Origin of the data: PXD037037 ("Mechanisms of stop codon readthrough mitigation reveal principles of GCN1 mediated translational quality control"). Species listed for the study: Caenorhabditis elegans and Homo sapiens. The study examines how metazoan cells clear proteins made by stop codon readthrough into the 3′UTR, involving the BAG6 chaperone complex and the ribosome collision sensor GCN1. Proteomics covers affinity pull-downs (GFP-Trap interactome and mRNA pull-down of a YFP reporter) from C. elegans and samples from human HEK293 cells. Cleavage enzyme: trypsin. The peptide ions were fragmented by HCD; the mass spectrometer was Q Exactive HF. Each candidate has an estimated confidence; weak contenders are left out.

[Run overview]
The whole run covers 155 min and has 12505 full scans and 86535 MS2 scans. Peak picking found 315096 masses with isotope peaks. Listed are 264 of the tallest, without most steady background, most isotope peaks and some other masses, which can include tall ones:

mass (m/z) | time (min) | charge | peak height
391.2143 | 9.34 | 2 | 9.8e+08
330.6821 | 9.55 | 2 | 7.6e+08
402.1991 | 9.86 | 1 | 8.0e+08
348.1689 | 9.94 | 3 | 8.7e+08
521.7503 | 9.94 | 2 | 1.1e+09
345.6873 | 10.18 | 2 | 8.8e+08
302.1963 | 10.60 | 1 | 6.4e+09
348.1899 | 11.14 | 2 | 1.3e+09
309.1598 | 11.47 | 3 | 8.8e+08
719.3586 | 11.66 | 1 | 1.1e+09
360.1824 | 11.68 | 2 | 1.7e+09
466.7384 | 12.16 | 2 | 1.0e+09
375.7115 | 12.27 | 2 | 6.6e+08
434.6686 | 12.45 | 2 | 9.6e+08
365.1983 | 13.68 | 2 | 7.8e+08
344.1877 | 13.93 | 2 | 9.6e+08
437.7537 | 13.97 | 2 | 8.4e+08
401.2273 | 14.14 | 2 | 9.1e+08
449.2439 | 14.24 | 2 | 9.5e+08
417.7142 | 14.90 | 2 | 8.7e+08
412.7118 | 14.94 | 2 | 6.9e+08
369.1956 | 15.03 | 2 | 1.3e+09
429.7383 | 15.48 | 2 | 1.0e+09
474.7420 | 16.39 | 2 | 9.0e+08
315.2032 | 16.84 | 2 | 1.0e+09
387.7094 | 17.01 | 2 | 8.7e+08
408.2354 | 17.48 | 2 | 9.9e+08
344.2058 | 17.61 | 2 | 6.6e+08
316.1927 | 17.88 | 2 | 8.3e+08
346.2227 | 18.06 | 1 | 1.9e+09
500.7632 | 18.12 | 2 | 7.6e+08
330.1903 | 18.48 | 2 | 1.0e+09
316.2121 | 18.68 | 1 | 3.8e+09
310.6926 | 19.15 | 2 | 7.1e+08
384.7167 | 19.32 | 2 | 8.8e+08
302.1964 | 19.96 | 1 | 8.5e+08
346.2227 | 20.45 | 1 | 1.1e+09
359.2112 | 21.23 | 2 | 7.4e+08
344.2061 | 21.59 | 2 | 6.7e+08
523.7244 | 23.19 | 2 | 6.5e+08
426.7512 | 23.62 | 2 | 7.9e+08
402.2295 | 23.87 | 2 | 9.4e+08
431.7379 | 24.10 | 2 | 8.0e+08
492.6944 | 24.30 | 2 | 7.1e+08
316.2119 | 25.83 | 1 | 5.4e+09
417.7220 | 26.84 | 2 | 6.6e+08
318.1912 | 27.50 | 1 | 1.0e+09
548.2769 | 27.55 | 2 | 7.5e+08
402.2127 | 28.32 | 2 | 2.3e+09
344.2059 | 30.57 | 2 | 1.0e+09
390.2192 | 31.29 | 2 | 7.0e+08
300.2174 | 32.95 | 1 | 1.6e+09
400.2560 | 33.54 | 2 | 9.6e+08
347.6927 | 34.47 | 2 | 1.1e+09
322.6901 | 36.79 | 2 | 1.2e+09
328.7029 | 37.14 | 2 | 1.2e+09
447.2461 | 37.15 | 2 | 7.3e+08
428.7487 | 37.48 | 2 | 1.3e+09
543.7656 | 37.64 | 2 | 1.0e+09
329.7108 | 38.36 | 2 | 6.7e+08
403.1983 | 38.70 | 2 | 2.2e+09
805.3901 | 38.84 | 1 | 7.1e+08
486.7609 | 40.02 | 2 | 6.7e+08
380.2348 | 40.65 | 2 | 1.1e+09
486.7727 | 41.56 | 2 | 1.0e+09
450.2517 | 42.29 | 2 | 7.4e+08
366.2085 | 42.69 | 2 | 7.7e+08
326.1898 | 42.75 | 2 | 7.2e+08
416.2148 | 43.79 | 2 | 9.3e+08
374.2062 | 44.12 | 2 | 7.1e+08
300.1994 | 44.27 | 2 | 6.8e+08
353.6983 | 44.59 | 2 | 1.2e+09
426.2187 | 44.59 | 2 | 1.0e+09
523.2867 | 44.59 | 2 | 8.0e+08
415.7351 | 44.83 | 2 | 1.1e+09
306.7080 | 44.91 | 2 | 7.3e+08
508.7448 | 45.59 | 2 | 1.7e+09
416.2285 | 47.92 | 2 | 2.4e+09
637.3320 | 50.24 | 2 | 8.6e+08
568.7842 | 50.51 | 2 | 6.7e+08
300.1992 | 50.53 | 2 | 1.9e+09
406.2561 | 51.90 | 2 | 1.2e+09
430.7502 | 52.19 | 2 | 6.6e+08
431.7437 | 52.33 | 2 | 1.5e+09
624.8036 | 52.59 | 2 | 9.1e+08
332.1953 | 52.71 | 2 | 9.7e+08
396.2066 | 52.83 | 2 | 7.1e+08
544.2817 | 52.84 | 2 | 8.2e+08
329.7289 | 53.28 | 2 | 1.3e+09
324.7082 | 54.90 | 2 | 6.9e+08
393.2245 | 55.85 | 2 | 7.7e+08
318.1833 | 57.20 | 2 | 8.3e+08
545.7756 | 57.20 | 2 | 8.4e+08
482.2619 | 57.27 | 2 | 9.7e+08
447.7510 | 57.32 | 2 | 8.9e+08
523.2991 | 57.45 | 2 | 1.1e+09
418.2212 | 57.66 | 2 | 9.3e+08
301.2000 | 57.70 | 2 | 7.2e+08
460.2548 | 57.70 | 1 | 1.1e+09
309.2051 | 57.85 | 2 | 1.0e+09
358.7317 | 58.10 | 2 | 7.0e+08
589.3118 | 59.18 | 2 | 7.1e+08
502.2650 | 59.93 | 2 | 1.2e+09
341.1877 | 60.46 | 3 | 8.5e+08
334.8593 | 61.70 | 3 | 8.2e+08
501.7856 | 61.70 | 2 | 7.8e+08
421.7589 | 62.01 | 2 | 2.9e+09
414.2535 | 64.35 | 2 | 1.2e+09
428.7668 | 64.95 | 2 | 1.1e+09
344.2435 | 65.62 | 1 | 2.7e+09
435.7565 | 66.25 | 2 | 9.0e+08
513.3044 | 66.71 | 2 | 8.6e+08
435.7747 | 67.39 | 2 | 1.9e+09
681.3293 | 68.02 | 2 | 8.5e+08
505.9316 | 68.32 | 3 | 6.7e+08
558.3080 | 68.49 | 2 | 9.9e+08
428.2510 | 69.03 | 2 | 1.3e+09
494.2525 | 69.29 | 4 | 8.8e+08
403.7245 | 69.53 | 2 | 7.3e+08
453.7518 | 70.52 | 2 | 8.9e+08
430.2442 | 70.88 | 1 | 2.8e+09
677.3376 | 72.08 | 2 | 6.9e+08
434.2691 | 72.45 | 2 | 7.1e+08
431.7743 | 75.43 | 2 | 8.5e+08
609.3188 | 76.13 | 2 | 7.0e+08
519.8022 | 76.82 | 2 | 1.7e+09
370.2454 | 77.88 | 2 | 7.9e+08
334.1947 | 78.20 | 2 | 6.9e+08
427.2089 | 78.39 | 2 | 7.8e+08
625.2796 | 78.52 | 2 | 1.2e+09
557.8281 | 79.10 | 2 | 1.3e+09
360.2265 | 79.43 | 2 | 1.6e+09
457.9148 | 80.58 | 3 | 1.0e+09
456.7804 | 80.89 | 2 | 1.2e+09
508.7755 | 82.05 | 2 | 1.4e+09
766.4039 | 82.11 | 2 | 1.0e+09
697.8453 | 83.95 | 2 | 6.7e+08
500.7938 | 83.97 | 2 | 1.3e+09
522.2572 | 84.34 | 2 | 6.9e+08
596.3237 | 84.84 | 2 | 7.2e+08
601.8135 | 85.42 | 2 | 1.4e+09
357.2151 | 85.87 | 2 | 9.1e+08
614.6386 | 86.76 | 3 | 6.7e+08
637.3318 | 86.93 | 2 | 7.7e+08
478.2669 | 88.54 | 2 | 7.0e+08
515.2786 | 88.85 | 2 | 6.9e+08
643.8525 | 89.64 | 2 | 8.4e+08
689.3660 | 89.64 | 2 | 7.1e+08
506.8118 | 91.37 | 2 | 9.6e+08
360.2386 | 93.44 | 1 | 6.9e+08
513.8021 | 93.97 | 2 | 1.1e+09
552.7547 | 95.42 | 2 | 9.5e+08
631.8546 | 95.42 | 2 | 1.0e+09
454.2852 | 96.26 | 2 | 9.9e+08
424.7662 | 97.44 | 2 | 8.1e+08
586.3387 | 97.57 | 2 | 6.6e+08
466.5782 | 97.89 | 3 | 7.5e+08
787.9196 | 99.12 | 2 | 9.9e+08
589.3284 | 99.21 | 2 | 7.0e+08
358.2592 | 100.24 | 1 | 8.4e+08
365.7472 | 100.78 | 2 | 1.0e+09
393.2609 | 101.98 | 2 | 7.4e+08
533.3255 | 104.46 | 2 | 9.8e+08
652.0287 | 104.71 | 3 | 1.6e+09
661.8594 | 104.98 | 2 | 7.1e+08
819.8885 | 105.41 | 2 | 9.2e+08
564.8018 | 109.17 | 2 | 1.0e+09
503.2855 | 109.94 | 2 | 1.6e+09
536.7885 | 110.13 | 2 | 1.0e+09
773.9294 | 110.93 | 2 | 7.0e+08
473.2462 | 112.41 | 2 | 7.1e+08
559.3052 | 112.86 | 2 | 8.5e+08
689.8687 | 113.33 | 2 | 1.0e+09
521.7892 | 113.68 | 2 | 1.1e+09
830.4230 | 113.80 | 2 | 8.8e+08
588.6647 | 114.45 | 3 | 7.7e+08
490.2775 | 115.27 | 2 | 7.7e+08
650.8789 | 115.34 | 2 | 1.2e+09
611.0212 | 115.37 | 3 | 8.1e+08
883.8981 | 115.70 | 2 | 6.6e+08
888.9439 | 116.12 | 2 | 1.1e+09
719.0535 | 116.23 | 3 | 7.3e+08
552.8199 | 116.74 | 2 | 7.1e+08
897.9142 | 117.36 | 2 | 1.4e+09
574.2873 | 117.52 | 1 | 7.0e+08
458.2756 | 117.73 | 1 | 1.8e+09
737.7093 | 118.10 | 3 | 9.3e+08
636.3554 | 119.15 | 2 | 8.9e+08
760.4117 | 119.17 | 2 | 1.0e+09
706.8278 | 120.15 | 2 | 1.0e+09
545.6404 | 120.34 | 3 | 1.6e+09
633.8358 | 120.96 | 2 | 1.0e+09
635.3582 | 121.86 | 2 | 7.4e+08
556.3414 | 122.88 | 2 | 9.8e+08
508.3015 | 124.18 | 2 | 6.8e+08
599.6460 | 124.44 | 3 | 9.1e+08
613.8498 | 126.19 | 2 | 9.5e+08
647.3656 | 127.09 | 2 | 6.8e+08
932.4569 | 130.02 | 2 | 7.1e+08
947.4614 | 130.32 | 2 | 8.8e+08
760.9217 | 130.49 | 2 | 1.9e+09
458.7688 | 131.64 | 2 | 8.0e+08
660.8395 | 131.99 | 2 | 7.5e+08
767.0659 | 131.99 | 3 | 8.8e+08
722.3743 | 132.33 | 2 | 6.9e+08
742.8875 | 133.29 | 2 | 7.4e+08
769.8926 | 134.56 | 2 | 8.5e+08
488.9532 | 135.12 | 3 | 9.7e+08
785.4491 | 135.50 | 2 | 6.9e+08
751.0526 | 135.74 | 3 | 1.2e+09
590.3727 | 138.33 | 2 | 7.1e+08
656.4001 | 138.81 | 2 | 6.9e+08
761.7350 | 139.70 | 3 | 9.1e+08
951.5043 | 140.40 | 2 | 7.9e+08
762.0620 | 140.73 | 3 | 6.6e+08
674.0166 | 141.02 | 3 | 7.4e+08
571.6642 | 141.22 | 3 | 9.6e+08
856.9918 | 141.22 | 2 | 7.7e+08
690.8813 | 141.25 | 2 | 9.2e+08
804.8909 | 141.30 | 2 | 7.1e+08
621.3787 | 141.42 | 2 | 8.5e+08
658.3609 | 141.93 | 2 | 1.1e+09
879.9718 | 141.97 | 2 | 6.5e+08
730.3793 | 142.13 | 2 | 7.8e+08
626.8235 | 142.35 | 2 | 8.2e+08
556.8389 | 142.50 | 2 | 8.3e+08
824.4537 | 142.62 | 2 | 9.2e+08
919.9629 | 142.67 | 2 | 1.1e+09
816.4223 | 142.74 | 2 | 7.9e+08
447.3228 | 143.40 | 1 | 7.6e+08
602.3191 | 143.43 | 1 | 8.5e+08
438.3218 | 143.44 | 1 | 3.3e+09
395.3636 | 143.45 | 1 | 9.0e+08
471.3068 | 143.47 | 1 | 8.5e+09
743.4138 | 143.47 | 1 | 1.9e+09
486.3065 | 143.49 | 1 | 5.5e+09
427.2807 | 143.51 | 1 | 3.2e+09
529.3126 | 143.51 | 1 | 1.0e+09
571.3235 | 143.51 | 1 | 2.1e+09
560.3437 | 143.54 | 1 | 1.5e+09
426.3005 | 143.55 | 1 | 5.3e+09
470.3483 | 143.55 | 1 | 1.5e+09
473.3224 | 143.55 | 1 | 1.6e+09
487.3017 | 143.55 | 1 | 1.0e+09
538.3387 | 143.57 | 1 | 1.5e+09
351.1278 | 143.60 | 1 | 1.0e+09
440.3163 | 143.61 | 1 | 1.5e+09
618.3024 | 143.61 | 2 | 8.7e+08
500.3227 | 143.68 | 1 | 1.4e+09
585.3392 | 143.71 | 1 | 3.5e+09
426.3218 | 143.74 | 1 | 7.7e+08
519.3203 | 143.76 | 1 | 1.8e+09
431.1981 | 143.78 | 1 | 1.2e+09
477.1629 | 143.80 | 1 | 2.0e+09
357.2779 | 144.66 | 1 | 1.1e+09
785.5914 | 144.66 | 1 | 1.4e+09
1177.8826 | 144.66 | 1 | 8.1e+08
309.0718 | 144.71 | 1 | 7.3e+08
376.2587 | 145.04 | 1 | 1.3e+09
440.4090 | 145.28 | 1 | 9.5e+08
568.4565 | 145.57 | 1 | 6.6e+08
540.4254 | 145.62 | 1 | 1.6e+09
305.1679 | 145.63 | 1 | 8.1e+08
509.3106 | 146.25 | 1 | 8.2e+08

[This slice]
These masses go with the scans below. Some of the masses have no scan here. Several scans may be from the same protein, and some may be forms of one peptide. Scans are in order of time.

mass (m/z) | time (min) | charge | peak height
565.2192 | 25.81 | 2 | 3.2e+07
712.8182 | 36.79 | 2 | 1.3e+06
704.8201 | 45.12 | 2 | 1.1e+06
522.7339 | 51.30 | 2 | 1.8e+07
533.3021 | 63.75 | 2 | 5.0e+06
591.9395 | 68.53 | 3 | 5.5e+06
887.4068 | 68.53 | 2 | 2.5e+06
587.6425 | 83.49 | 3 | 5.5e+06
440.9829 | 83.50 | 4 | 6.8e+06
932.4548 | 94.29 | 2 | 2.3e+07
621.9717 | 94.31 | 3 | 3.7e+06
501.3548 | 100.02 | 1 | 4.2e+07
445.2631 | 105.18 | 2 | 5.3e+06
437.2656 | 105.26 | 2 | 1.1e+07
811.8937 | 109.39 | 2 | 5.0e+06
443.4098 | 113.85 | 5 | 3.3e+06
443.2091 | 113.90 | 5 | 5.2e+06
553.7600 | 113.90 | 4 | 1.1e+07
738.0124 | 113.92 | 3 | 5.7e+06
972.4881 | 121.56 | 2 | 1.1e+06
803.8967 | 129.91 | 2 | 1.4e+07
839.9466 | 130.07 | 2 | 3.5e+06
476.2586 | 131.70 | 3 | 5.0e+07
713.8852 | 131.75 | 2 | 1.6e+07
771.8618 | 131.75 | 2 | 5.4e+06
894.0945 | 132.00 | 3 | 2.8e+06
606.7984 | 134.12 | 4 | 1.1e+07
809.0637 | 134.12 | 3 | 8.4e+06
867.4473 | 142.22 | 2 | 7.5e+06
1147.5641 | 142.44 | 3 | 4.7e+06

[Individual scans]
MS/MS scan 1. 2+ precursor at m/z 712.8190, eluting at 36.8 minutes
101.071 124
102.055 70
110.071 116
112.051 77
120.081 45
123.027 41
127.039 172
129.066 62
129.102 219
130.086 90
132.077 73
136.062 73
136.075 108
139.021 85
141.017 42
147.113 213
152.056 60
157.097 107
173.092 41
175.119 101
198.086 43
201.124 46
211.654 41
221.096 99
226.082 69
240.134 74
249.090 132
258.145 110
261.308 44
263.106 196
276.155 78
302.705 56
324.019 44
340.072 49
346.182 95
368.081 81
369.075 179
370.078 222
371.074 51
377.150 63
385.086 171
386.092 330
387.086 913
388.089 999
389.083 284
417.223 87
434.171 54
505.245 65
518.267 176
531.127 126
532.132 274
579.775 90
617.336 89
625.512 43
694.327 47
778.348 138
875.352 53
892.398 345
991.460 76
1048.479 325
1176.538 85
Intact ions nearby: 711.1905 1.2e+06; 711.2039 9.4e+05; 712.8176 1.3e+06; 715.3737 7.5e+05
Identified fragments:
- 101.071: Q immonium
- 175.119: y1
- 221.096: a2
- 249.090: b2
- 346.182: y3
- 377.150: b3
- 417.223: y4
- 434.171: b4
- 518.267: y5
- 579.775: y11-18^2
- 617.336: y6
- 892.398: y8
- 991.460: y9
- 1048.479: y10
- 1176.538: y11
Sequence: M(+15.99)TQGVN(+0.98)C(+57.02)VTAGNR, 85%

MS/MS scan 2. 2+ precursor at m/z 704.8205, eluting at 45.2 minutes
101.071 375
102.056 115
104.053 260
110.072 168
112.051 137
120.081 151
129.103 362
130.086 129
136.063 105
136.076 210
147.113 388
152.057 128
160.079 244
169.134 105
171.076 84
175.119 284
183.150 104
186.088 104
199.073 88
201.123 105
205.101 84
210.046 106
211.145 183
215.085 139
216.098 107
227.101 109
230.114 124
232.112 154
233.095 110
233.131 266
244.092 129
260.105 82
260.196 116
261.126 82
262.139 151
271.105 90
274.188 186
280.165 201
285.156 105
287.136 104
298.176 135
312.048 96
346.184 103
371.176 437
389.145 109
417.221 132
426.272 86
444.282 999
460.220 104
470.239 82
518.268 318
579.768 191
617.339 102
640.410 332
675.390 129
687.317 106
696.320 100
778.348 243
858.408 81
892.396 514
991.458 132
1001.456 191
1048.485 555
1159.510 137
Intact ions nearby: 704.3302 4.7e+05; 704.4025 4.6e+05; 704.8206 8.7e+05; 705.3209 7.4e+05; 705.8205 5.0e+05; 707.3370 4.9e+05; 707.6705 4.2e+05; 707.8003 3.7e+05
Compared with scan 1, this peptide measures about 16.00 Da lighter. Recurring here: that scan's y1, y3, y4, y5, y6, y8, y9 and y10. Moved by the same mass: that scan's b2 to 233.095.
Identified fragments:
- 101.071: Q immonium
- 104.053: M immonium
- 175.119: y1
- 205.101: a2
- 215.085: b2-18
- 230.114: int. TAG
- 233.095: b2
- 285.156: int. QGV
- 287.136: int. TQG
- 346.184: y3
- 417.221: y4
- 518.268: y5
- 579.768: y11-18^2
- 617.339: y6
- 892.396: y8
- 991.458: y9
- 1048.485: y10
- 1159.510: y11-17
Sequence: MTQGVN(+0.98)C(+57.02)VTAGNR, 95%

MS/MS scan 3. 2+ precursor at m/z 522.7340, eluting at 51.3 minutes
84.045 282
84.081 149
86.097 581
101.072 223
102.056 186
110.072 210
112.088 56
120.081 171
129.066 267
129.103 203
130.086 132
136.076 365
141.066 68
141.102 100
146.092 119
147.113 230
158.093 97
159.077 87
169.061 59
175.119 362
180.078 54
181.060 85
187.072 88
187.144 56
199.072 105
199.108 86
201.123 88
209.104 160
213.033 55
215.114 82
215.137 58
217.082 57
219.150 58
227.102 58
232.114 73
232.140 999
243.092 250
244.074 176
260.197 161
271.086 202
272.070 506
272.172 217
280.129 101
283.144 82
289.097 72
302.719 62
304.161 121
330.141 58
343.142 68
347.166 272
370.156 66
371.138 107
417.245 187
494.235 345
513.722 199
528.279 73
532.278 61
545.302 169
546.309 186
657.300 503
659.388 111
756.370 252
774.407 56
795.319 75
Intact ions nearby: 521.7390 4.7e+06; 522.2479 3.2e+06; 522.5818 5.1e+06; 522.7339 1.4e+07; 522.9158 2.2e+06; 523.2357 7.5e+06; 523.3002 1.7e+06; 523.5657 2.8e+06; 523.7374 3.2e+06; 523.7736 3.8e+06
Identified fragments:
- 84.045: Q-17 immonium
- 101.072: a1
- 112.088: R-17 immonium
- 120.081: F immonium
- 136.076: Y immonium
- 158.093: y1-17
- 175.119: y1
- 215.114: y2-17
- 232.140: y2
- 271.086: b2-18
- 272.070: b2-17
- 289.097: b2
- 330.141: y3-17
- 347.166: y3
- 370.156: b3-18
- 371.138: b3-17
- 494.235: y4
- 513.722: p-18^2
- 657.300: y5
- 756.370: y6
- 795.319: b6-18
Sequence: QC(+57.02)VYFDGR, 99%

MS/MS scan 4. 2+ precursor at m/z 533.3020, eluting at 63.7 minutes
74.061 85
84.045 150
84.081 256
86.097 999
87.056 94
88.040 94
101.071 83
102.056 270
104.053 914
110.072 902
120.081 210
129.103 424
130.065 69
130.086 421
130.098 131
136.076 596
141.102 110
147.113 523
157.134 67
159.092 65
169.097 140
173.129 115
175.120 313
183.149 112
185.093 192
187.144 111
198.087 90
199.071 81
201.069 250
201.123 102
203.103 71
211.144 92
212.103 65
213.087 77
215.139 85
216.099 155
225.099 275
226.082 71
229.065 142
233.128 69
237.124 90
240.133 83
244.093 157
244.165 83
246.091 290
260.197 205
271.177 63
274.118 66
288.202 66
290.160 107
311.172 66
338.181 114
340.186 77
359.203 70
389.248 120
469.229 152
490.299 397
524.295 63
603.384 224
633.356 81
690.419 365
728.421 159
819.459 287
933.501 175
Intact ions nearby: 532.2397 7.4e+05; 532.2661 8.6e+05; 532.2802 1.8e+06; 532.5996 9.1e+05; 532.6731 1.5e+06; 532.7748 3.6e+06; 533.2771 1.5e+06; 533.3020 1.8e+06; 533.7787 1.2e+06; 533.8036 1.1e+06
Identified fragments:
- 84.045: E-18 immonium
- 84.081: K-17 immonium
- 86.097: L/I immonium
- 102.056: E immonium
- 110.072: H immonium
- 129.103: y1-18
- 130.086: y1-17
- 147.113: y1
- 225.099: b2
- 260.197: y2
- 338.181: b3
- 340.186: int. PIE
- 469.229: int. PIEE
- 524.295: p-18^2
- 728.421: y6
Sequence: HSIPIEELK, 95%
Likely co-fragmented peptide: MNESITTLR (2+), giving y1 175.120, b2 246.091, y2 288.202, y4 490.299, y5 603.384, y6 690.419, y7 819.459, y8 933.501

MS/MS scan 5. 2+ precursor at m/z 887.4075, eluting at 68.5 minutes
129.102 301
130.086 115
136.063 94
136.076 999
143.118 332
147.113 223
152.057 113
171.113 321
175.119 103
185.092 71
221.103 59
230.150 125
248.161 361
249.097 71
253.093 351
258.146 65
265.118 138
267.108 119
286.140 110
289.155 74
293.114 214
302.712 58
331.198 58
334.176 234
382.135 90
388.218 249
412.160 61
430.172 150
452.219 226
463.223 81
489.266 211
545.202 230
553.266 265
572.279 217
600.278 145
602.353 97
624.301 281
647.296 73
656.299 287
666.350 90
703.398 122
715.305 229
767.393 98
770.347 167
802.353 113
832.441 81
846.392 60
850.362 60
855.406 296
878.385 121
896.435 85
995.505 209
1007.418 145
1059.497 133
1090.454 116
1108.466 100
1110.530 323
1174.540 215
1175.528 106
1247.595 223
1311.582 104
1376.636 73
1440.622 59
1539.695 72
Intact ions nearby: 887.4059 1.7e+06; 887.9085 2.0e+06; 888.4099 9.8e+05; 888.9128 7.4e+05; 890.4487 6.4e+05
Identified fragments:
- 129.102: y1-18
- 130.086: y1-17
- 136.076: Y immonium
- 143.118: a2
- 147.113: y1
- 171.113: b2
- 230.150: y2-18
- 248.161: y2
- 249.097: int. EH-18
- 253.093: int. HD
- 265.118: int. YE-28
- 267.108: int. EH
- 293.114: int. YE
- 331.198: y3-64
- 334.176: b3
- 382.135: int. EHD
- 388.218: y4-64
- 412.160: int. YEH-18
- 430.172: int. YEH
- 452.219: y4
- 463.223: b4
- 489.266: y5-64
- 545.202: int. YEHD
- 553.266: y5
- 572.279: a5
- 600.278: b5
- 602.353: y6-64
- 624.301: y11-64^2
- 647.296: y11-18^2
- 656.299: y11^2
- 666.350: y6
- 703.398: y7-64
- 715.305: b6
- 767.393: y7
- 802.353: y13^2
- 832.441: y8-64
- 855.406: p-64^2
- 878.385: b7
- 896.435: y8
- 995.505: y9-64
- 1007.418: b8
- 1059.497: y9
- 1090.454: b9-18
- 1108.466: b9
- 1110.530: y10-64
- 1174.540: y10
- 1247.595: y11-64
- 1311.582: y11
- 1376.636: y12-64
- 1440.622: y12
- 1539.695: y13-64
Sequence: AVYEHDYETLTGM(+15.99)TK, 99%

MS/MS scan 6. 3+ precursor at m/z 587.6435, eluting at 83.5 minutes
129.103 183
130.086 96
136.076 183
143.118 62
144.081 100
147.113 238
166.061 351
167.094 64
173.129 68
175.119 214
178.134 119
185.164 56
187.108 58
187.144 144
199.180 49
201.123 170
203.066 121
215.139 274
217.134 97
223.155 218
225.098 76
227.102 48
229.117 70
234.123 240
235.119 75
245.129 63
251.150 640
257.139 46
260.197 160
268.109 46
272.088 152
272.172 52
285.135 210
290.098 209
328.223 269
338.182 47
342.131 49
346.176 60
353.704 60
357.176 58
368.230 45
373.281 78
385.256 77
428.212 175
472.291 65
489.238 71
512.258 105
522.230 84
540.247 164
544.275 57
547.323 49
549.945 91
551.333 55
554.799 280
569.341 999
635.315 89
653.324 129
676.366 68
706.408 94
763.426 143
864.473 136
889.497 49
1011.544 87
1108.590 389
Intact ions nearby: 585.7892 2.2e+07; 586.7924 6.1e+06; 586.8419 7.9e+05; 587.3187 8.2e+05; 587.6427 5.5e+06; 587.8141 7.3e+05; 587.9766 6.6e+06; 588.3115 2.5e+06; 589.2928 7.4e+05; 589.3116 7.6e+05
Identified fragments:
- 173.129: int. SL-28
- 175.119: y1
- 201.123: int. SL
- 203.066: int. SD
- 217.134: int. PF-28
- 223.155: a2
- 225.098: int. HS
- 235.119: int. HP
- 245.129: int. PF
- 251.150: b2
- 272.088: int. SDS-18
- 290.098: int. SDS
- 338.182: b3
- 346.176: int. PFT
- 353.704: y6^2
- 368.230: y3-17
- 385.256: y3
- 472.291: y4
- 522.230: b5-18
- 540.247: b5
- 549.945: y15^3
- 551.333: y5-18
- 554.799: y10^2
- 569.341: y5
- 635.315: b6-18
- 653.324: b6
- 706.408: y6
- 763.426: y7
- 864.473: y8
- 1011.544: y9
- 1108.590: y10
Sequence: LHSDSLPFTGHPSPLR, 99%

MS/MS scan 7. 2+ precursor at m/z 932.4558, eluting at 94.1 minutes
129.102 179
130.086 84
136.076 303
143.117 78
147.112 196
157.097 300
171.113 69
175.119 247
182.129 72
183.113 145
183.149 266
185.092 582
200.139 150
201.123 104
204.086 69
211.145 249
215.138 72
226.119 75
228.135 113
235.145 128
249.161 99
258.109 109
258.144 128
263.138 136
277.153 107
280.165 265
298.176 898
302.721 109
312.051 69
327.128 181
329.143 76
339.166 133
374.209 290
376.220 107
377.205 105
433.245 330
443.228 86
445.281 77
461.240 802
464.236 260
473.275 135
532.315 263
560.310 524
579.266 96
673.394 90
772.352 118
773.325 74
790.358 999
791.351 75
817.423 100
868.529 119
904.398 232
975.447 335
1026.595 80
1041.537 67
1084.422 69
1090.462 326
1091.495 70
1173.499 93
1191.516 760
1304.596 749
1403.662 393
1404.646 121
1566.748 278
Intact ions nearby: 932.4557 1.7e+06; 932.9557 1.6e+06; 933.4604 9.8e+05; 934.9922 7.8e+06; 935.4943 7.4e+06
Identified fragments:
- 129.102: y1-18
- 130.086: y1-17
- 136.076: Y immonium
- 147.112: y1
- 157.097: a2
- 183.149: int. PI-28
- 185.092: b2
- 211.145: int. PI
- 215.138: int. IT
- 235.145: int. YV-28
- 249.161: int. IY-28
- 258.144: y2-18
- 263.138: int. YV
- 277.153: int. IY
- 280.165: b3-18
- 298.176: b3
- 327.128: int. PND
- 374.209: int. PIY
- 377.205: y3
- 433.245: a4
- 443.228: b4-18
- 461.240: b4
- 464.236: y4
- 473.275: int. PIYV
- 532.315: a5
- 560.310: b5
- 579.266: y5
- 673.394: b6
- 772.352: y7-18
- 773.325: y7-17
- 790.358: y7
- 904.398: y8
- 975.447: y9
- 1090.462: y10
- 1173.499: y11-18
- 1191.516: y11
- 1304.596: y12
- 1403.662: y13
- 1566.748: y14
Sequence: SPIYVITDANPNDSTEK, 99%

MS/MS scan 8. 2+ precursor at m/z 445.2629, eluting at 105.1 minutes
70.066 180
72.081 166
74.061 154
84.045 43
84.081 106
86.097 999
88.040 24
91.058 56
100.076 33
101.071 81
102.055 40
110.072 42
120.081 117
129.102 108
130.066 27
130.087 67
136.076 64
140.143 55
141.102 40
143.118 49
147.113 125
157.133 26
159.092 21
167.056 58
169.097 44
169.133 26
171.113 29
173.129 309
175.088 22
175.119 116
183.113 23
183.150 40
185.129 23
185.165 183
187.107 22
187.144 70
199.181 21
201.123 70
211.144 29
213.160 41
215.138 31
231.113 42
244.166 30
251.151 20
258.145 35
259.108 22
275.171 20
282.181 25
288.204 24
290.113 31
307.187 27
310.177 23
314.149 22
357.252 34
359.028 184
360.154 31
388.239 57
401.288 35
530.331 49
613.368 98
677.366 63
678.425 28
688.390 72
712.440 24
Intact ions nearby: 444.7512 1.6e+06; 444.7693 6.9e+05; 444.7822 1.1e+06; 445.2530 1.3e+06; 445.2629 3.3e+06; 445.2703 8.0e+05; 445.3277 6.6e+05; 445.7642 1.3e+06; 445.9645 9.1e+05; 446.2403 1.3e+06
Identified fragments:
- 72.081: V immonium
- 84.045: E-18 immonium
- 86.097: L/I immonium
- 102.055: E immonium
- 175.119: y1
- 185.165: a2
- 213.160: b2
- 288.204: y2
- 401.288: y3
- 530.331: y4
- 613.368: y5-64
- 677.366: y5
- 712.440: y6-64
Sequence: LVM(+15.99)ELIR, 99%

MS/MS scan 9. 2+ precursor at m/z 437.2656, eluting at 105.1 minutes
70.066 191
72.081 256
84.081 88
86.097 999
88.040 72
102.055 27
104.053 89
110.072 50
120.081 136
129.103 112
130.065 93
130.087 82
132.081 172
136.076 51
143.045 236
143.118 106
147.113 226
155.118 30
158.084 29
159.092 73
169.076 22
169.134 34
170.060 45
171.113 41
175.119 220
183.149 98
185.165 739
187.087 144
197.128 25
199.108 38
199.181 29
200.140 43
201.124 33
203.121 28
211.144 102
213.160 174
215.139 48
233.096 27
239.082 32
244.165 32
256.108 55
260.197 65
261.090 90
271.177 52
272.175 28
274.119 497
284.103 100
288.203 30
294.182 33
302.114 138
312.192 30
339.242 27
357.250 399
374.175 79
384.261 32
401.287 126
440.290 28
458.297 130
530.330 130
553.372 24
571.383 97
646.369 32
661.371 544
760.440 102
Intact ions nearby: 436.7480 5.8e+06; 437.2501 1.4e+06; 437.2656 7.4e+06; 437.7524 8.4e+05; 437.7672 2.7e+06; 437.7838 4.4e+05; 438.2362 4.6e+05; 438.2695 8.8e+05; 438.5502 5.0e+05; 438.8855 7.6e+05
Compared with scan 8, the neutral mass is about 15.99 Da lighter. Shared peaks include scan 8's b2, y1, y2, y3 and y4. Moved by the same mass: that scan's y5 to 661.371.
Identified fragments:
- 72.081: V immonium
- 86.097: L/I immonium
- 102.055: E immonium
- 104.053: M immonium
- 175.119: y1
- 185.165: a2
- 213.160: b2
- 233.096: int. ME-28
- 261.090: int. ME
- 271.177: y2-17
- 288.203: y2
- 374.175: int. MEL
- 384.261: y3-17
- 401.287: y3
- 530.330: y4
- 661.371: y5
- 760.440: y6
Sequence: LVMELIR, 99%

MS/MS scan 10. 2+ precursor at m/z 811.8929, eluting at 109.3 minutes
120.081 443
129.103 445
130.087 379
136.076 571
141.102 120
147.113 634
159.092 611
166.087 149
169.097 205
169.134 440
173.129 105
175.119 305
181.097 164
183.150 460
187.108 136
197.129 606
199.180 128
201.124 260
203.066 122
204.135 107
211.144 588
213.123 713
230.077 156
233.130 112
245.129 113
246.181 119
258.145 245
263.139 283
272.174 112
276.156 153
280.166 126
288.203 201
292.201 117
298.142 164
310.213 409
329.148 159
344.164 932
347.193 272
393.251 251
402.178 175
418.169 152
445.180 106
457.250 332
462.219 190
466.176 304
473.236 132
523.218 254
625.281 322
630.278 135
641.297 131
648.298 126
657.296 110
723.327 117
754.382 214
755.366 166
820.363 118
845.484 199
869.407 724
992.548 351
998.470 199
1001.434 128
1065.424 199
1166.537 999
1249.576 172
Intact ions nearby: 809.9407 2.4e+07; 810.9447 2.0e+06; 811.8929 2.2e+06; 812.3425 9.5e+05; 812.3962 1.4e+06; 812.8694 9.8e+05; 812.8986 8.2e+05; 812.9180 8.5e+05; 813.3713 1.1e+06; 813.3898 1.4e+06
Identified fragments:
- 120.081: F immonium
- 129.103: y1-18
- 130.087: y1-17
- 136.076: Y immonium
- 141.102: int. PA-28
- 147.113: y1
- 169.097: int. PA
- 169.134: int. PV-28
- 183.150: a2
- 197.129: int. PV
- 211.144: b2
- 245.129: int. PF
- 258.145: y2-18
- 276.156: y2
- 292.201: b3-18
- 298.142: int. PAE
- 310.213: b3
- 344.164: int. PVM(+15.99)
- 347.193: y3
- 393.251: b4-64
- 457.250: b4
- 462.219: y4
- 523.218: int. PFYD
- 625.281: y5
- 641.297: int. PVM(+15.99)PAE
- 657.296: y11^2
- 754.382: b7
- 869.407: y7
- 1166.537: y10
- 1249.576: y11-64
Sequence: LPVM(+15.99)PAEPFYDAEK, 99%

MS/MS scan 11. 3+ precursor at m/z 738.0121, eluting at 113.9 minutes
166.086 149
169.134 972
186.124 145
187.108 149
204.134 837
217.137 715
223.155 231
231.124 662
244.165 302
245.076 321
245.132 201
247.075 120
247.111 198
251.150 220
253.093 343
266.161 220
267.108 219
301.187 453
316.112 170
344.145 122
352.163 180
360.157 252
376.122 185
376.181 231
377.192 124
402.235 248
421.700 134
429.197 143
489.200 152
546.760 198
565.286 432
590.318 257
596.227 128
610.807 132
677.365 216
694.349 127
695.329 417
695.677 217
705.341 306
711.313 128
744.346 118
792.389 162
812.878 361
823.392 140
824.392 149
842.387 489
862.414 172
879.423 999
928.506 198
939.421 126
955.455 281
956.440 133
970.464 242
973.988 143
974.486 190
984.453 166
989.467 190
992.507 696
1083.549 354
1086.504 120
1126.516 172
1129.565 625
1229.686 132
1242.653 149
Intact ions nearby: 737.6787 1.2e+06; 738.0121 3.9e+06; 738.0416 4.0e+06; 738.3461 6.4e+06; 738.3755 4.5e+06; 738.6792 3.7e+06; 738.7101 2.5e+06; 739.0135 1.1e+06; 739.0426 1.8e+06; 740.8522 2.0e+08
Identified fragments:
- 186.124: y2-18
- 187.108: y2-17
- 204.134: y2
- 217.137: a2
- 245.132: b2
- 344.145: int. DEV
- 352.163: int. VHD
- 360.157: b3
- 376.181: y4
- 421.700: y8^2
- 489.200: b4
- 590.318: y6
- 705.341: y7
- 744.346: y13^2
- 812.878: y14^2
- 824.392: y8-18
- 842.387: y8
- 862.414: y15^2
- 939.421: b8
- 984.453: y17^2
- 989.467: y9
- 1086.504: b9
- 1126.516: y10
Sequence: LMDEVHDVFHFHDTLGDGK, 99%

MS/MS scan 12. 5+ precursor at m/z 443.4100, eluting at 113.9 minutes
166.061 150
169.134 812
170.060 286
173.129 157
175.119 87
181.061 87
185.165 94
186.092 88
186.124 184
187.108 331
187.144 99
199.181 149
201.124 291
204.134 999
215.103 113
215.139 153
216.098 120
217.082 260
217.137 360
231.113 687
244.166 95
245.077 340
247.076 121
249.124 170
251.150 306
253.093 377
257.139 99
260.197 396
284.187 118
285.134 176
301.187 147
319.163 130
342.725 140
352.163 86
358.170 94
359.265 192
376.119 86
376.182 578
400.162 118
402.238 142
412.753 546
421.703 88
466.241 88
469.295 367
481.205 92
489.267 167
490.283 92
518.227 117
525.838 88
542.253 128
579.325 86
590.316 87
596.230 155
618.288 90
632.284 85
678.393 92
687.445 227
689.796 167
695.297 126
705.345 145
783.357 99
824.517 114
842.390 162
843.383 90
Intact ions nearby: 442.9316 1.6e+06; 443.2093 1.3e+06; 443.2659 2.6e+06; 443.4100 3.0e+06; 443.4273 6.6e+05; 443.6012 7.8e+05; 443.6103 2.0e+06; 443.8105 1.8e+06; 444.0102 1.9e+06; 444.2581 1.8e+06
Identified fragments:
- 186.124: y2-18
- 187.108: y2-17
- 204.134: y2
- 217.137: a2
- 319.163: y3
- 352.163: int. VHD
- 358.170: y4-18
- 376.119: int. MDE
- 376.182: y4
- 400.162: int. FHD
- 421.703: y8^2
- 481.205: int. DEVH
- 489.267: y5
- 542.253: y14^3
- 590.316: y6
- 618.288: y16^3
- 705.345: y7
- 842.390: y8
Sequence: LMDEVHDVFHFHDTLGDGK selected as M+1, 99%

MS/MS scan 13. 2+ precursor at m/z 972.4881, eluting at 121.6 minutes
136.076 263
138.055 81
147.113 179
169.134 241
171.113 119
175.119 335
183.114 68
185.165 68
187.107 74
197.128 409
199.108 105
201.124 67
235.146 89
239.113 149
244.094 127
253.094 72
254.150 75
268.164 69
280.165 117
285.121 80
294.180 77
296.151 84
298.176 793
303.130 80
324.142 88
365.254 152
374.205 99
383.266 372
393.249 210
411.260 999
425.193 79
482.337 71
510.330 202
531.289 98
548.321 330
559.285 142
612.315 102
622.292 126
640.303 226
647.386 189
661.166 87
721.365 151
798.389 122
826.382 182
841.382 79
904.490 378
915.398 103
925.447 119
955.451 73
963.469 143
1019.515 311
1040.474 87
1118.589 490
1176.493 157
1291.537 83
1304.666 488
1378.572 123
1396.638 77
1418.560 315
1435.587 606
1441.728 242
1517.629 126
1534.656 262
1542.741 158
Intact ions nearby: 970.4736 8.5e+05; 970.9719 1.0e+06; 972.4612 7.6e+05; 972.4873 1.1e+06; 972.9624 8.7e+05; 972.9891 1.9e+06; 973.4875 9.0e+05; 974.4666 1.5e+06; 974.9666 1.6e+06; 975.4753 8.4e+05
Identified fragments:
- 136.076: Y immonium
- 175.119: y1
- 244.094: int. DGA
- 285.121: b4-18
- 303.130: b4
- 374.205: int. PYL
- 425.193: int. THW
- 531.289: y4-17
- 548.321: y4
- 622.292: b7-18
- 640.303: b7
- 647.386: y5
- 721.365: y12^2
- 798.389: a8
- 826.382: b8
- 904.490: y8
- 925.447: b9
- 963.469: p-18^2
- 1019.515: y9
- 1040.474: b10
- 1118.589: y10
- 1304.666: y11
- 1396.638: b14
- 1441.728: y12
Sequence: SGTGVTHWVDGAEVPYLR, 99%

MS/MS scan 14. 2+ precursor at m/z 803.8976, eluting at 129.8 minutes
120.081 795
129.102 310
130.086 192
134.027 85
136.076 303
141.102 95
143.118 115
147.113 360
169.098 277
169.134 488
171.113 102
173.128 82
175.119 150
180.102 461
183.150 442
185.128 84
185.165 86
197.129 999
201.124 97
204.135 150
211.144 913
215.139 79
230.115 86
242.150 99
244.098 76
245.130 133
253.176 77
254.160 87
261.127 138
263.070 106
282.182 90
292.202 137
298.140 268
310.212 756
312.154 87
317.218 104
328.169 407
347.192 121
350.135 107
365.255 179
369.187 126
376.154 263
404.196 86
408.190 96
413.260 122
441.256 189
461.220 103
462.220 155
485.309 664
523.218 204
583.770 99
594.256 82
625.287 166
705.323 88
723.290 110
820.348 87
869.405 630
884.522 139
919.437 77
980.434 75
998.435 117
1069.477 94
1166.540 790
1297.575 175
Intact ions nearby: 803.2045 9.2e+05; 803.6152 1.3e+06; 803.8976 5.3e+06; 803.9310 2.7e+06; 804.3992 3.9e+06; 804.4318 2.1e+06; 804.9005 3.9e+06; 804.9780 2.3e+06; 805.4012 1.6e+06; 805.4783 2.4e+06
Compared with scan 10, this peptide measures about 15.99 Da lighter. Recurring here: scan 10's b2, b3, y1, y3, y4, y5, y7 and y10. Moved by the same mass: scan 10's b4 to 441.256.
Identified fragments:
- 120.081: F immonium
- 129.102: y1-18
- 130.086: y1-17
- 136.076: Y immonium
- 141.102: int. PA-28
- 147.113: y1
- 169.098: int. PA
- 169.134: int. PV-28
- 183.150: a2
- 197.129: int. PV
- 211.144: b2
- 245.130: int. PF
- 292.202: b3-18
- 298.140: int. PAE
- 310.212: b3
- 328.169: int. PVM
- 347.192: y3
- 350.135: int. YDA
- 408.190: int. PFY
- 413.260: a4
- 441.256: b4
- 462.220: y4
- 523.218: int. PFYD
- 583.770: y10^2
- 594.256: int. PFYDA
- 625.287: y5
- 705.323: int. PAEPFY
- 869.405: y7
- 980.434: y8-18
- 998.435: y8
- 1069.477: y9
- 1166.540: y10
- 1297.575: y11
Sequence: LPVMPAEPFYDAEK, 99%

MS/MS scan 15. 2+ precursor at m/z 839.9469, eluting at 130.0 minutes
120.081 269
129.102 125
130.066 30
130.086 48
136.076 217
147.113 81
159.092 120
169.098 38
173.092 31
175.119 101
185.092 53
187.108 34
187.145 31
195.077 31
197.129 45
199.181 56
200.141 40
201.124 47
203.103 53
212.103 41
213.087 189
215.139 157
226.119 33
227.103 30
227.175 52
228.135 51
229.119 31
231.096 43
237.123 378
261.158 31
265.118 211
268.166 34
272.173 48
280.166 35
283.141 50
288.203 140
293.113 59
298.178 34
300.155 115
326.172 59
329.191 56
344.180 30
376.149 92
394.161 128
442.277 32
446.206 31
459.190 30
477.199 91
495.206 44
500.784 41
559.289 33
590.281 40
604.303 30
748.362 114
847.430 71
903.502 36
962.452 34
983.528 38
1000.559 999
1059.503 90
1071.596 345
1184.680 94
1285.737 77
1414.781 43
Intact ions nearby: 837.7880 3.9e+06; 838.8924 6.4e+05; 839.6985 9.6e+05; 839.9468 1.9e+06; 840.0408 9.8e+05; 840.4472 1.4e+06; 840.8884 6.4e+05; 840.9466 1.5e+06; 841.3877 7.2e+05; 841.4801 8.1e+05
Identified fragments:
- 136.076: Y immonium
- 169.098: int. AP
- 175.119: y1
- 187.145: int. TL-28
- 197.129: int. TL-18
- 199.181: int. LL-28
- 203.103: int. ET-28
- 213.087: int. ET-18
- 215.139: int. TL
- 226.119: int. APG
- 227.175: int. LL
- 231.096: int. ET
- 237.123: a2
- 265.118: b2
- 268.166: int. LGP
- 272.173: y2
- 283.141: int. PGQ
- 293.113: int. YE
- 326.172: int. ETL-18
- 329.191: y3
- 344.180: int. ETL
- 376.149: b3-18
- 394.161: b3
- 442.277: y4
- 446.206: int. PGQY
- 477.199: b4-18
- 495.206: b4
- 500.784: y9^2
- 559.289: int. PGQYL
- 590.281: b5-18
- 903.502: y8
- 983.528: y9-17
- 1000.559: y9
- 1071.596: y10
- 1184.680: y11
- 1285.737: y12
- 1414.781: y13
Sequence: TYETLAPGQYLLGPR, 99%

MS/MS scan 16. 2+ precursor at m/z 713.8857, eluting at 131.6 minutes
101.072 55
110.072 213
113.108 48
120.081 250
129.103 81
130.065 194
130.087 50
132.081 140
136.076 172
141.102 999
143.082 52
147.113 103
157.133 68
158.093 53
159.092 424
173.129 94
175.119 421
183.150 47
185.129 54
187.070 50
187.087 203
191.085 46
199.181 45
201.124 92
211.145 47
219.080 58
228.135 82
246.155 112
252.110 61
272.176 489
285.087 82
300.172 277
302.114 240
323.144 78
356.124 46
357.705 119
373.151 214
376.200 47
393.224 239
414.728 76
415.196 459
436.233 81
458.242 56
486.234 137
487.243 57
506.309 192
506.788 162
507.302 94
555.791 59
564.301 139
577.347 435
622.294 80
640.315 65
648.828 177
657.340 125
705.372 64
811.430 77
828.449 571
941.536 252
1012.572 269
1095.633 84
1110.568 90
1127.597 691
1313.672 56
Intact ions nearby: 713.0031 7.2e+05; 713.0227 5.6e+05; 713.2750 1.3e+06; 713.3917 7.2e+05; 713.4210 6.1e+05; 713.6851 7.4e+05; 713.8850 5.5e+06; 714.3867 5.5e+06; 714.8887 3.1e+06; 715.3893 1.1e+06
Identified fragments:
- 110.072: H immonium
- 120.081: F immonium
- 157.133: int. AL-28
- 158.093: y1-17
- 159.092: W immonium
- 175.119: y1
- 185.129: int. AL
- 187.070: int. DA
- 228.135: int. LN
- 246.155: y2
- 252.110: int. NH
- 272.176: a2
- 300.172: b2
- 302.114: int. WD
- 323.144: int. NHA
- 357.705: y6^2
- 373.151: int. WDA
- 376.200: y3-17
- 393.224: y3
- 414.728: y7^2
- 415.196: b3
- 436.233: int. ALNH
- 458.242: a4
- 486.234: b4
- 506.309: y4
- 506.788: y9^2
- 555.791: y10-17^2
- 564.301: y10^2
- 577.347: y5
- 648.828: y11-17^2
- 657.340: y11^2
- 705.372: p-17^2
- 811.430: y7-17
- 828.449: y7
- 941.536: y8
- 1012.572: y9
- 1110.568: y10-17
- 1127.597: y10
- 1313.672: y11
Sequence: LWDALNHAIFAR, 99%

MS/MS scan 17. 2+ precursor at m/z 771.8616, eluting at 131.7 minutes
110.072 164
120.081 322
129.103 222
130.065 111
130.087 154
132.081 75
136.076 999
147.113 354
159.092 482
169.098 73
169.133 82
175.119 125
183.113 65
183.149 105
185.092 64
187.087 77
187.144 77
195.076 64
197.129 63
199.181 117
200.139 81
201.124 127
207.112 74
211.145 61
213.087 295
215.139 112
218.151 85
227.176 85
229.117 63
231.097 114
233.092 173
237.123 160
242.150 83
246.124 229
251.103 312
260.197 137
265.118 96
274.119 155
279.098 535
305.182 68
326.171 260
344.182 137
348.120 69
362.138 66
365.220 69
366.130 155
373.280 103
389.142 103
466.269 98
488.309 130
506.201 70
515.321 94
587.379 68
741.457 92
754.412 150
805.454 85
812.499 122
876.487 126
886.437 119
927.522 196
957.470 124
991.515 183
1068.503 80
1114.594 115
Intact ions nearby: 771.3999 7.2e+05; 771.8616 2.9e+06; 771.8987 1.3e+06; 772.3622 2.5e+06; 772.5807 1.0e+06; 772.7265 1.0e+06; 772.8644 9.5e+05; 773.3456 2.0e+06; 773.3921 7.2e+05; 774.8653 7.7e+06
Identified fragments:
- 129.103: y1-18
- 130.087: y1-17
- 136.076: Y immonium
- 147.113: y1
- 159.092: W immonium
- 199.181: int. LL-28
- 201.124: int. DL-28
- 227.176: int. LL
- 229.117: int. DL
- 246.124: int. SW-28
- 251.103: a2
- 260.197: y2
- 274.119: int. SW
- 279.098: b2
- 348.120: b3-18
- 362.138: int. M(+15.99)VD
- 366.130: b3
- 373.280: y3
- 488.309: y4
- 587.379: y5
- 805.454: y7
- 876.487: y8
- 927.522: y9-64
- 991.515: y9
Sequence: YDSWDAAM(+15.99)VDLLK, 99%
Likely co-fragmented peptide: ETLLQAGSFETFAK (2+), giving y2 218.151, b2 231.097, b3 344.182, y3 365.220, y4 466.269, y8 886.437, y9 957.470

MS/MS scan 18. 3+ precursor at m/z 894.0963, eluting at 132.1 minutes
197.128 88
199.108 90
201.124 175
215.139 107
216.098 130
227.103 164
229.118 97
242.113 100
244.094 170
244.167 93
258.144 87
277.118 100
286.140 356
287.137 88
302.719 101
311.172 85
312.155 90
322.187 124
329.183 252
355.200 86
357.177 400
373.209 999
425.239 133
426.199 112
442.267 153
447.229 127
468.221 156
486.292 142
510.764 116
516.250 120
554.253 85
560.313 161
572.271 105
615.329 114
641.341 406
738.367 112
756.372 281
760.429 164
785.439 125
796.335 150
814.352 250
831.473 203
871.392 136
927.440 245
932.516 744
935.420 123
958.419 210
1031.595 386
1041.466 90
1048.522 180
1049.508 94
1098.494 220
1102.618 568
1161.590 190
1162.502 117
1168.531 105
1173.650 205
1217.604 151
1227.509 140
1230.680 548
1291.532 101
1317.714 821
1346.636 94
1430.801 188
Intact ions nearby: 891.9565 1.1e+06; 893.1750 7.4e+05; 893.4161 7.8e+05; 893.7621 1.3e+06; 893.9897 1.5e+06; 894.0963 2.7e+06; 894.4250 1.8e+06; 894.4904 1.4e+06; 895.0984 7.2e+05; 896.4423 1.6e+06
Identified fragments:
- 322.187: y2
- 468.221: b9^2
- 516.250: b10-17^2
- 641.341: y5
- 756.372: y6
- 871.392: y7
- 935.420: b9
- 958.419: y8
- 1041.466: y9-64
- 1048.522: b10
- 1161.590: b11
- 1162.502: y10
- 1291.532: y11
Sequence: IGNNDIGHNLLQVEGM(+15.99)SDN(+0.98)GYVFR selected as M+1, 50%

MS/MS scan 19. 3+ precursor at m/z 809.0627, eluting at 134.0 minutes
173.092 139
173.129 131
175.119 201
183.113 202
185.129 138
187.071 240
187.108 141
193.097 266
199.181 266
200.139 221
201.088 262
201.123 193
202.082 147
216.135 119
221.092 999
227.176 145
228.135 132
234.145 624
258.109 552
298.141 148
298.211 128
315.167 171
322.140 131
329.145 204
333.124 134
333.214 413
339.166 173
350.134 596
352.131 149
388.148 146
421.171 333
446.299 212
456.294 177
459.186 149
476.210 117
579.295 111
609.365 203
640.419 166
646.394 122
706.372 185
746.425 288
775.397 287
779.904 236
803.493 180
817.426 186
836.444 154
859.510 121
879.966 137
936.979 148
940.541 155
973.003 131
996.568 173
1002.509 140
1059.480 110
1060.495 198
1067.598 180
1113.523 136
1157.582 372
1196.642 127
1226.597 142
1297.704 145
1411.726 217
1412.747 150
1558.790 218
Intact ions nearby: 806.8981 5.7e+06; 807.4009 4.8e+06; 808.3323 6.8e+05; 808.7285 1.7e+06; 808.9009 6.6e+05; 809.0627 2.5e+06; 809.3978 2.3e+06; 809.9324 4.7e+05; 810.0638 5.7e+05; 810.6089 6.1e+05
Identified fragments:
- 173.092: int. EA-28
- 173.129: int. SL-28
- 183.113: int. SL-18
- 187.071: int. GE
- 187.108: int. VS
- 193.097: a2
- 201.088: int. EA
- 201.123: int. SL
- 202.082: int. NS
- 216.135: y2-18
- 221.092: b2
- 234.145: y2
- 258.109: int. GEA
- 315.167: int. NSL
- 322.140: a3
- 333.124: int. MNS
- 333.214: y3
- 350.134: b3
- 421.171: b4
- 446.299: y4
- 609.365: y5
- 706.372: y12^2
- 746.425: y6
- 779.904: y13^2
- 836.444: y14^2
- 859.510: y7
- 879.966: y15^2
- 936.979: y16^2
- 996.568: y8
- 1002.509: y17^2
- 1067.598: y9
- 1196.642: y10
- 1297.704: y11
- 1411.726: y12
- 1558.790: y13
Sequence: YGEAMNSLFNTEAHLHYIVSK selected as M+1, 99%

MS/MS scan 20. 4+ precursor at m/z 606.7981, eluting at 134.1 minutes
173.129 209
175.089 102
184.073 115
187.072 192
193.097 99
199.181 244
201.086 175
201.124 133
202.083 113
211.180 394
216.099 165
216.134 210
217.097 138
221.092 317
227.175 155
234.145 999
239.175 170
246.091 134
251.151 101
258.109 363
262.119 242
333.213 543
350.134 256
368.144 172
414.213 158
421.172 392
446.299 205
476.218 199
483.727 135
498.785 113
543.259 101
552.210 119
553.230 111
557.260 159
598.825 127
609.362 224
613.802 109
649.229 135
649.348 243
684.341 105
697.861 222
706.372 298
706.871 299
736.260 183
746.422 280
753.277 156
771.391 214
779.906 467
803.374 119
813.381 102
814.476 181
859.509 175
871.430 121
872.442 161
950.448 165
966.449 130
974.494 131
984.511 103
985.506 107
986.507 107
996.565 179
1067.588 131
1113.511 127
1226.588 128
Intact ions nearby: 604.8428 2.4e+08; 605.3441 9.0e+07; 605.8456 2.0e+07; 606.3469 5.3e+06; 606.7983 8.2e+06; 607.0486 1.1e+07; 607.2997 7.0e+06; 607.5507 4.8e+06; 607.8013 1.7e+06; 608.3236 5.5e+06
Identified fragments:
- 173.129: int. SL-28
- 184.073: int. NS-18
- 187.072: int. GE
- 193.097: a2
- 201.086: int. EA
- 201.124: int. SL
- 202.083: int. NS
- 216.099: int. NT
- 216.134: y2-18
- 221.092: b2
- 234.145: y2
- 246.091: int. MN
- 251.151: int. HL
- 258.109: int. GEA
- 262.119: int. FN
- 333.213: y3
- 350.134: b3
- 414.213: int. LHY
- 421.172: b4
- 446.299: y4
- 498.785: y8^2
- 552.210: b5
- 598.825: y10^2
- 609.362: y5
- 649.229: b6-17
- 649.348: y11^2
- 697.861: y12-17^2
- 706.372: y12^2
- 706.871: y12^2 13C
- 736.260: b7-17
- 746.422: y6
- 753.277: b7
- 771.391: y13-17^2
- 779.906: y13^2
- 859.509: y7
- 996.565: y8
- 1067.588: y9
Sequence: YGEAMNSLFNTEAHLHYIVSK, 99%

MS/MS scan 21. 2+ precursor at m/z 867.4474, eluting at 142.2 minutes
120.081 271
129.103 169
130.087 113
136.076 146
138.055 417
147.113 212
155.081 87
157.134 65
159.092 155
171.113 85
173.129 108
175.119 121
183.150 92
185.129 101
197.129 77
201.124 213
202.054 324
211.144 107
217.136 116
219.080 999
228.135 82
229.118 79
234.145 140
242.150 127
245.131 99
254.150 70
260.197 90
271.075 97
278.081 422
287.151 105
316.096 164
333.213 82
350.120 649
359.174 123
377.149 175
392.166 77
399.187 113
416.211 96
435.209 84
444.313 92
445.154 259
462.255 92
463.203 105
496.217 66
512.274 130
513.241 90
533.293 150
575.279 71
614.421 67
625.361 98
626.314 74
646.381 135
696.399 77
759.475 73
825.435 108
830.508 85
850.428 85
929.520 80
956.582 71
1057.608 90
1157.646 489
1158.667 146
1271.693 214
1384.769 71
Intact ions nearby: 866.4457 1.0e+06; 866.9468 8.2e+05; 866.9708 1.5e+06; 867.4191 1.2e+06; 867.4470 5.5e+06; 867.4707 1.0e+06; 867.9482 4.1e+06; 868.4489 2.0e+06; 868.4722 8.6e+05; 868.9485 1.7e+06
Identified fragments:
- 129.103: y1-18
- 130.087: y1-17
- 147.113: y1
- 155.081: b2-64
- 219.080: b2
- 234.145: y2
- 333.213: y3
- 350.120: b3
- 359.174: int. MLN
- 392.166: int. M(+15.99)ML
- 399.187: int. PTEA
- 435.209: a4
- 462.255: y4
- 463.203: b4
- 512.274: int. PTEAL
- 533.293: y5
- 625.361: int. PTEALL
- 646.381: y6
- 830.508: y8
- 1157.646: y11
- 1271.693: y12
- 1384.769: y13
Sequence: AM(+15.99)MLNPTEALLAEVSK, 99%

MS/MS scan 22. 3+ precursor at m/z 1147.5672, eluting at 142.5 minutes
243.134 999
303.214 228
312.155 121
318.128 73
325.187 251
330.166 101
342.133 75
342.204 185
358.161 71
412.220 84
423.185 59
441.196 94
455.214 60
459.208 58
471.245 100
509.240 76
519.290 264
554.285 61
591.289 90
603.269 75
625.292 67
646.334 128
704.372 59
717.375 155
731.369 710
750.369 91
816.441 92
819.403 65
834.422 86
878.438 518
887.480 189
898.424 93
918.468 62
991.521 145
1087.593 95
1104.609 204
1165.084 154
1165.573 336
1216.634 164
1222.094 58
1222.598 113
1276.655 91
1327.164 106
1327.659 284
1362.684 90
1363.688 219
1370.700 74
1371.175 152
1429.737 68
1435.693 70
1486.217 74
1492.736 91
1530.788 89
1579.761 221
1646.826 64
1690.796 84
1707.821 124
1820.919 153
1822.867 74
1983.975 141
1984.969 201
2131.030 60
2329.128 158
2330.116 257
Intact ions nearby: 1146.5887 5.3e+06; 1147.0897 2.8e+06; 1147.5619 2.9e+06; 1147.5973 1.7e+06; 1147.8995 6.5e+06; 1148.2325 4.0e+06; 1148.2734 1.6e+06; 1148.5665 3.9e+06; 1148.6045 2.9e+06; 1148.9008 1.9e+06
Identified fragments:
- 243.134: b2
- 303.214: y2
- 312.155: int. VET-18
- 318.128: int. TES
- 325.187: int. PLN
- 330.166: int. VET
- 342.204: b3
- 358.161: int. EVE
- 412.220: int. SPLN
- 459.208: int. EVET
- 471.245: b4
- 509.240: int. PTFY
- 519.290: y4
- 554.285: b5-18
- 731.369: y6
- 878.438: y7
- 991.521: y8
- 1104.609: y9
- 1165.084: y20^2
- 1222.094: y21^2
- 1222.598: y21^2 13C
- 1276.655: y11
- 1327.164: y23^2
- 1327.659: y23^2 13C
- 1363.688: y12
- 1492.736: y13
- 1579.761: y14
- 1690.796: y15-17
- 1707.821: y15
- 1820.919: y16
- 1983.975: y17
- 1984.969: y17 13C
- 2131.030: y18
- 2329.128: y20
- 2330.116: y20 13C
Sequence: IEVETESPLNPTFYLQSESGDLIFPDTDRK, 99%

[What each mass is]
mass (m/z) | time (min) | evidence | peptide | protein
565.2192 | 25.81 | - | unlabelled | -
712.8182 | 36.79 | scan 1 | M(+15.99)TQGVN(+0.98)C(+57.02)VTAGNR | cht-3
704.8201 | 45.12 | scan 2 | MTQGVN(+0.98)C(+57.02)VTAGNR | cht-3
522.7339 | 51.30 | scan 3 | QC(+57.02)VYFDGR | hrg-11.2
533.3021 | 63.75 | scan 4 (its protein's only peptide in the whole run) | HSIPIEELK | ddx-10 (rests on one peptide)
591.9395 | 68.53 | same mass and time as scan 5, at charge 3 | AVYEHDYETLTGM(+15.99)TK | cht-3
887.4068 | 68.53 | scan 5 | AVYEHDYETLTGM(+15.99)TK | cht-3
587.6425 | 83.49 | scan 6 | LHSDSLPFTGHPSPLR | cht-3
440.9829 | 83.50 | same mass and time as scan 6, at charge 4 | LHSDSLPFTGHPSPLR | cht-3
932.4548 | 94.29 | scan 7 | SPIYVITDANPNDSTEK | hrg-11.2
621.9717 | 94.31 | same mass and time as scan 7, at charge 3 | SPIYVITDANPNDSTEK | hrg-11.2
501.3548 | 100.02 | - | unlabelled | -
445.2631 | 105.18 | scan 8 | LVM(+15.99)ELIR | cht-3
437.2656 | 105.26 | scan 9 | LVMELIR | cht-3
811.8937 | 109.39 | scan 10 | LPVM(+15.99)PAEPFYDAEK | mrpl-16
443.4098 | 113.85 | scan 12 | LMDEVHDVFHFHDTLGDGK selected as M+1 | mlc-7
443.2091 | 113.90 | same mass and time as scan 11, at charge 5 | LMDEVHDVFHFHDTLGDGK | mlc-7
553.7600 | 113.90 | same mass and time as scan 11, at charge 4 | LMDEVHDVFHFHDTLGDGK | mlc-7
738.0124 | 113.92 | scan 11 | LMDEVHDVFHFHDTLGDGK | mlc-7
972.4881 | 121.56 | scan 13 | SGTGVTHWVDGAEVPYLR | cht-3
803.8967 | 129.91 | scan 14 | LPVMPAEPFYDAEK | mrpl-16
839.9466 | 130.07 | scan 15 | TYETLAPGQYLLGPR | hrg-11.2
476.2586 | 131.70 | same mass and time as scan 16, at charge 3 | LWDALNHAIFAR | hrg-11.2
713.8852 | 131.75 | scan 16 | LWDALNHAIFAR | hrg-11.2
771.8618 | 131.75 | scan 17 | YDSWDAAM(+15.99)VDLLK | hrg-11.2
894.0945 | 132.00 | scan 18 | IGNNDIGHNLLQVEGM(+15.99)SDN(+0.98)GYVFR selected as M+1 (only a guess) | hrg-11.2, if the peptide is right
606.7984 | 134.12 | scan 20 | YGEAMNSLFNTEAHLHYIVSK | hrg-11.2
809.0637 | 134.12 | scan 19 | YGEAMNSLFNTEAHLHYIVSK selected as M+1 | hrg-11.2
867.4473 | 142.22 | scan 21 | AM(+15.99)MLNPTEALLAEVSK | mlc-7
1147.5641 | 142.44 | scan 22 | IEVETESPLNPTFYLQSESGDLIFPDTDRK | hrg-11.2

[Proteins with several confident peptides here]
- Scans 1, 2, 5, 6, 8, 9 and 13: 5 peptides of Chitinase-like protein C25A8.4 (cht-3, Q18143). These scans cover residues 356-362, 551-566, 648-665 and 980-1007 of its 1067 residues.
- Scans 3, 7, 15, 16, 17, 19, 20 and 22: 7 peptides of C-type LECtin (hrg-11.2, Q19853). These scans cover residues 143-172, 180-194, 478-490, 521-537, 1000-1011, 1284-1291 and 1670-1690 of its 2229 residues. Scan 18 may belong here too.
- Scans 11, 12 and 21: 2 peptides of EF-hand domain-containing protein (mlc-7, Q69Z12). These scans cover residues 6-24 and 36-51 of its 153 residues.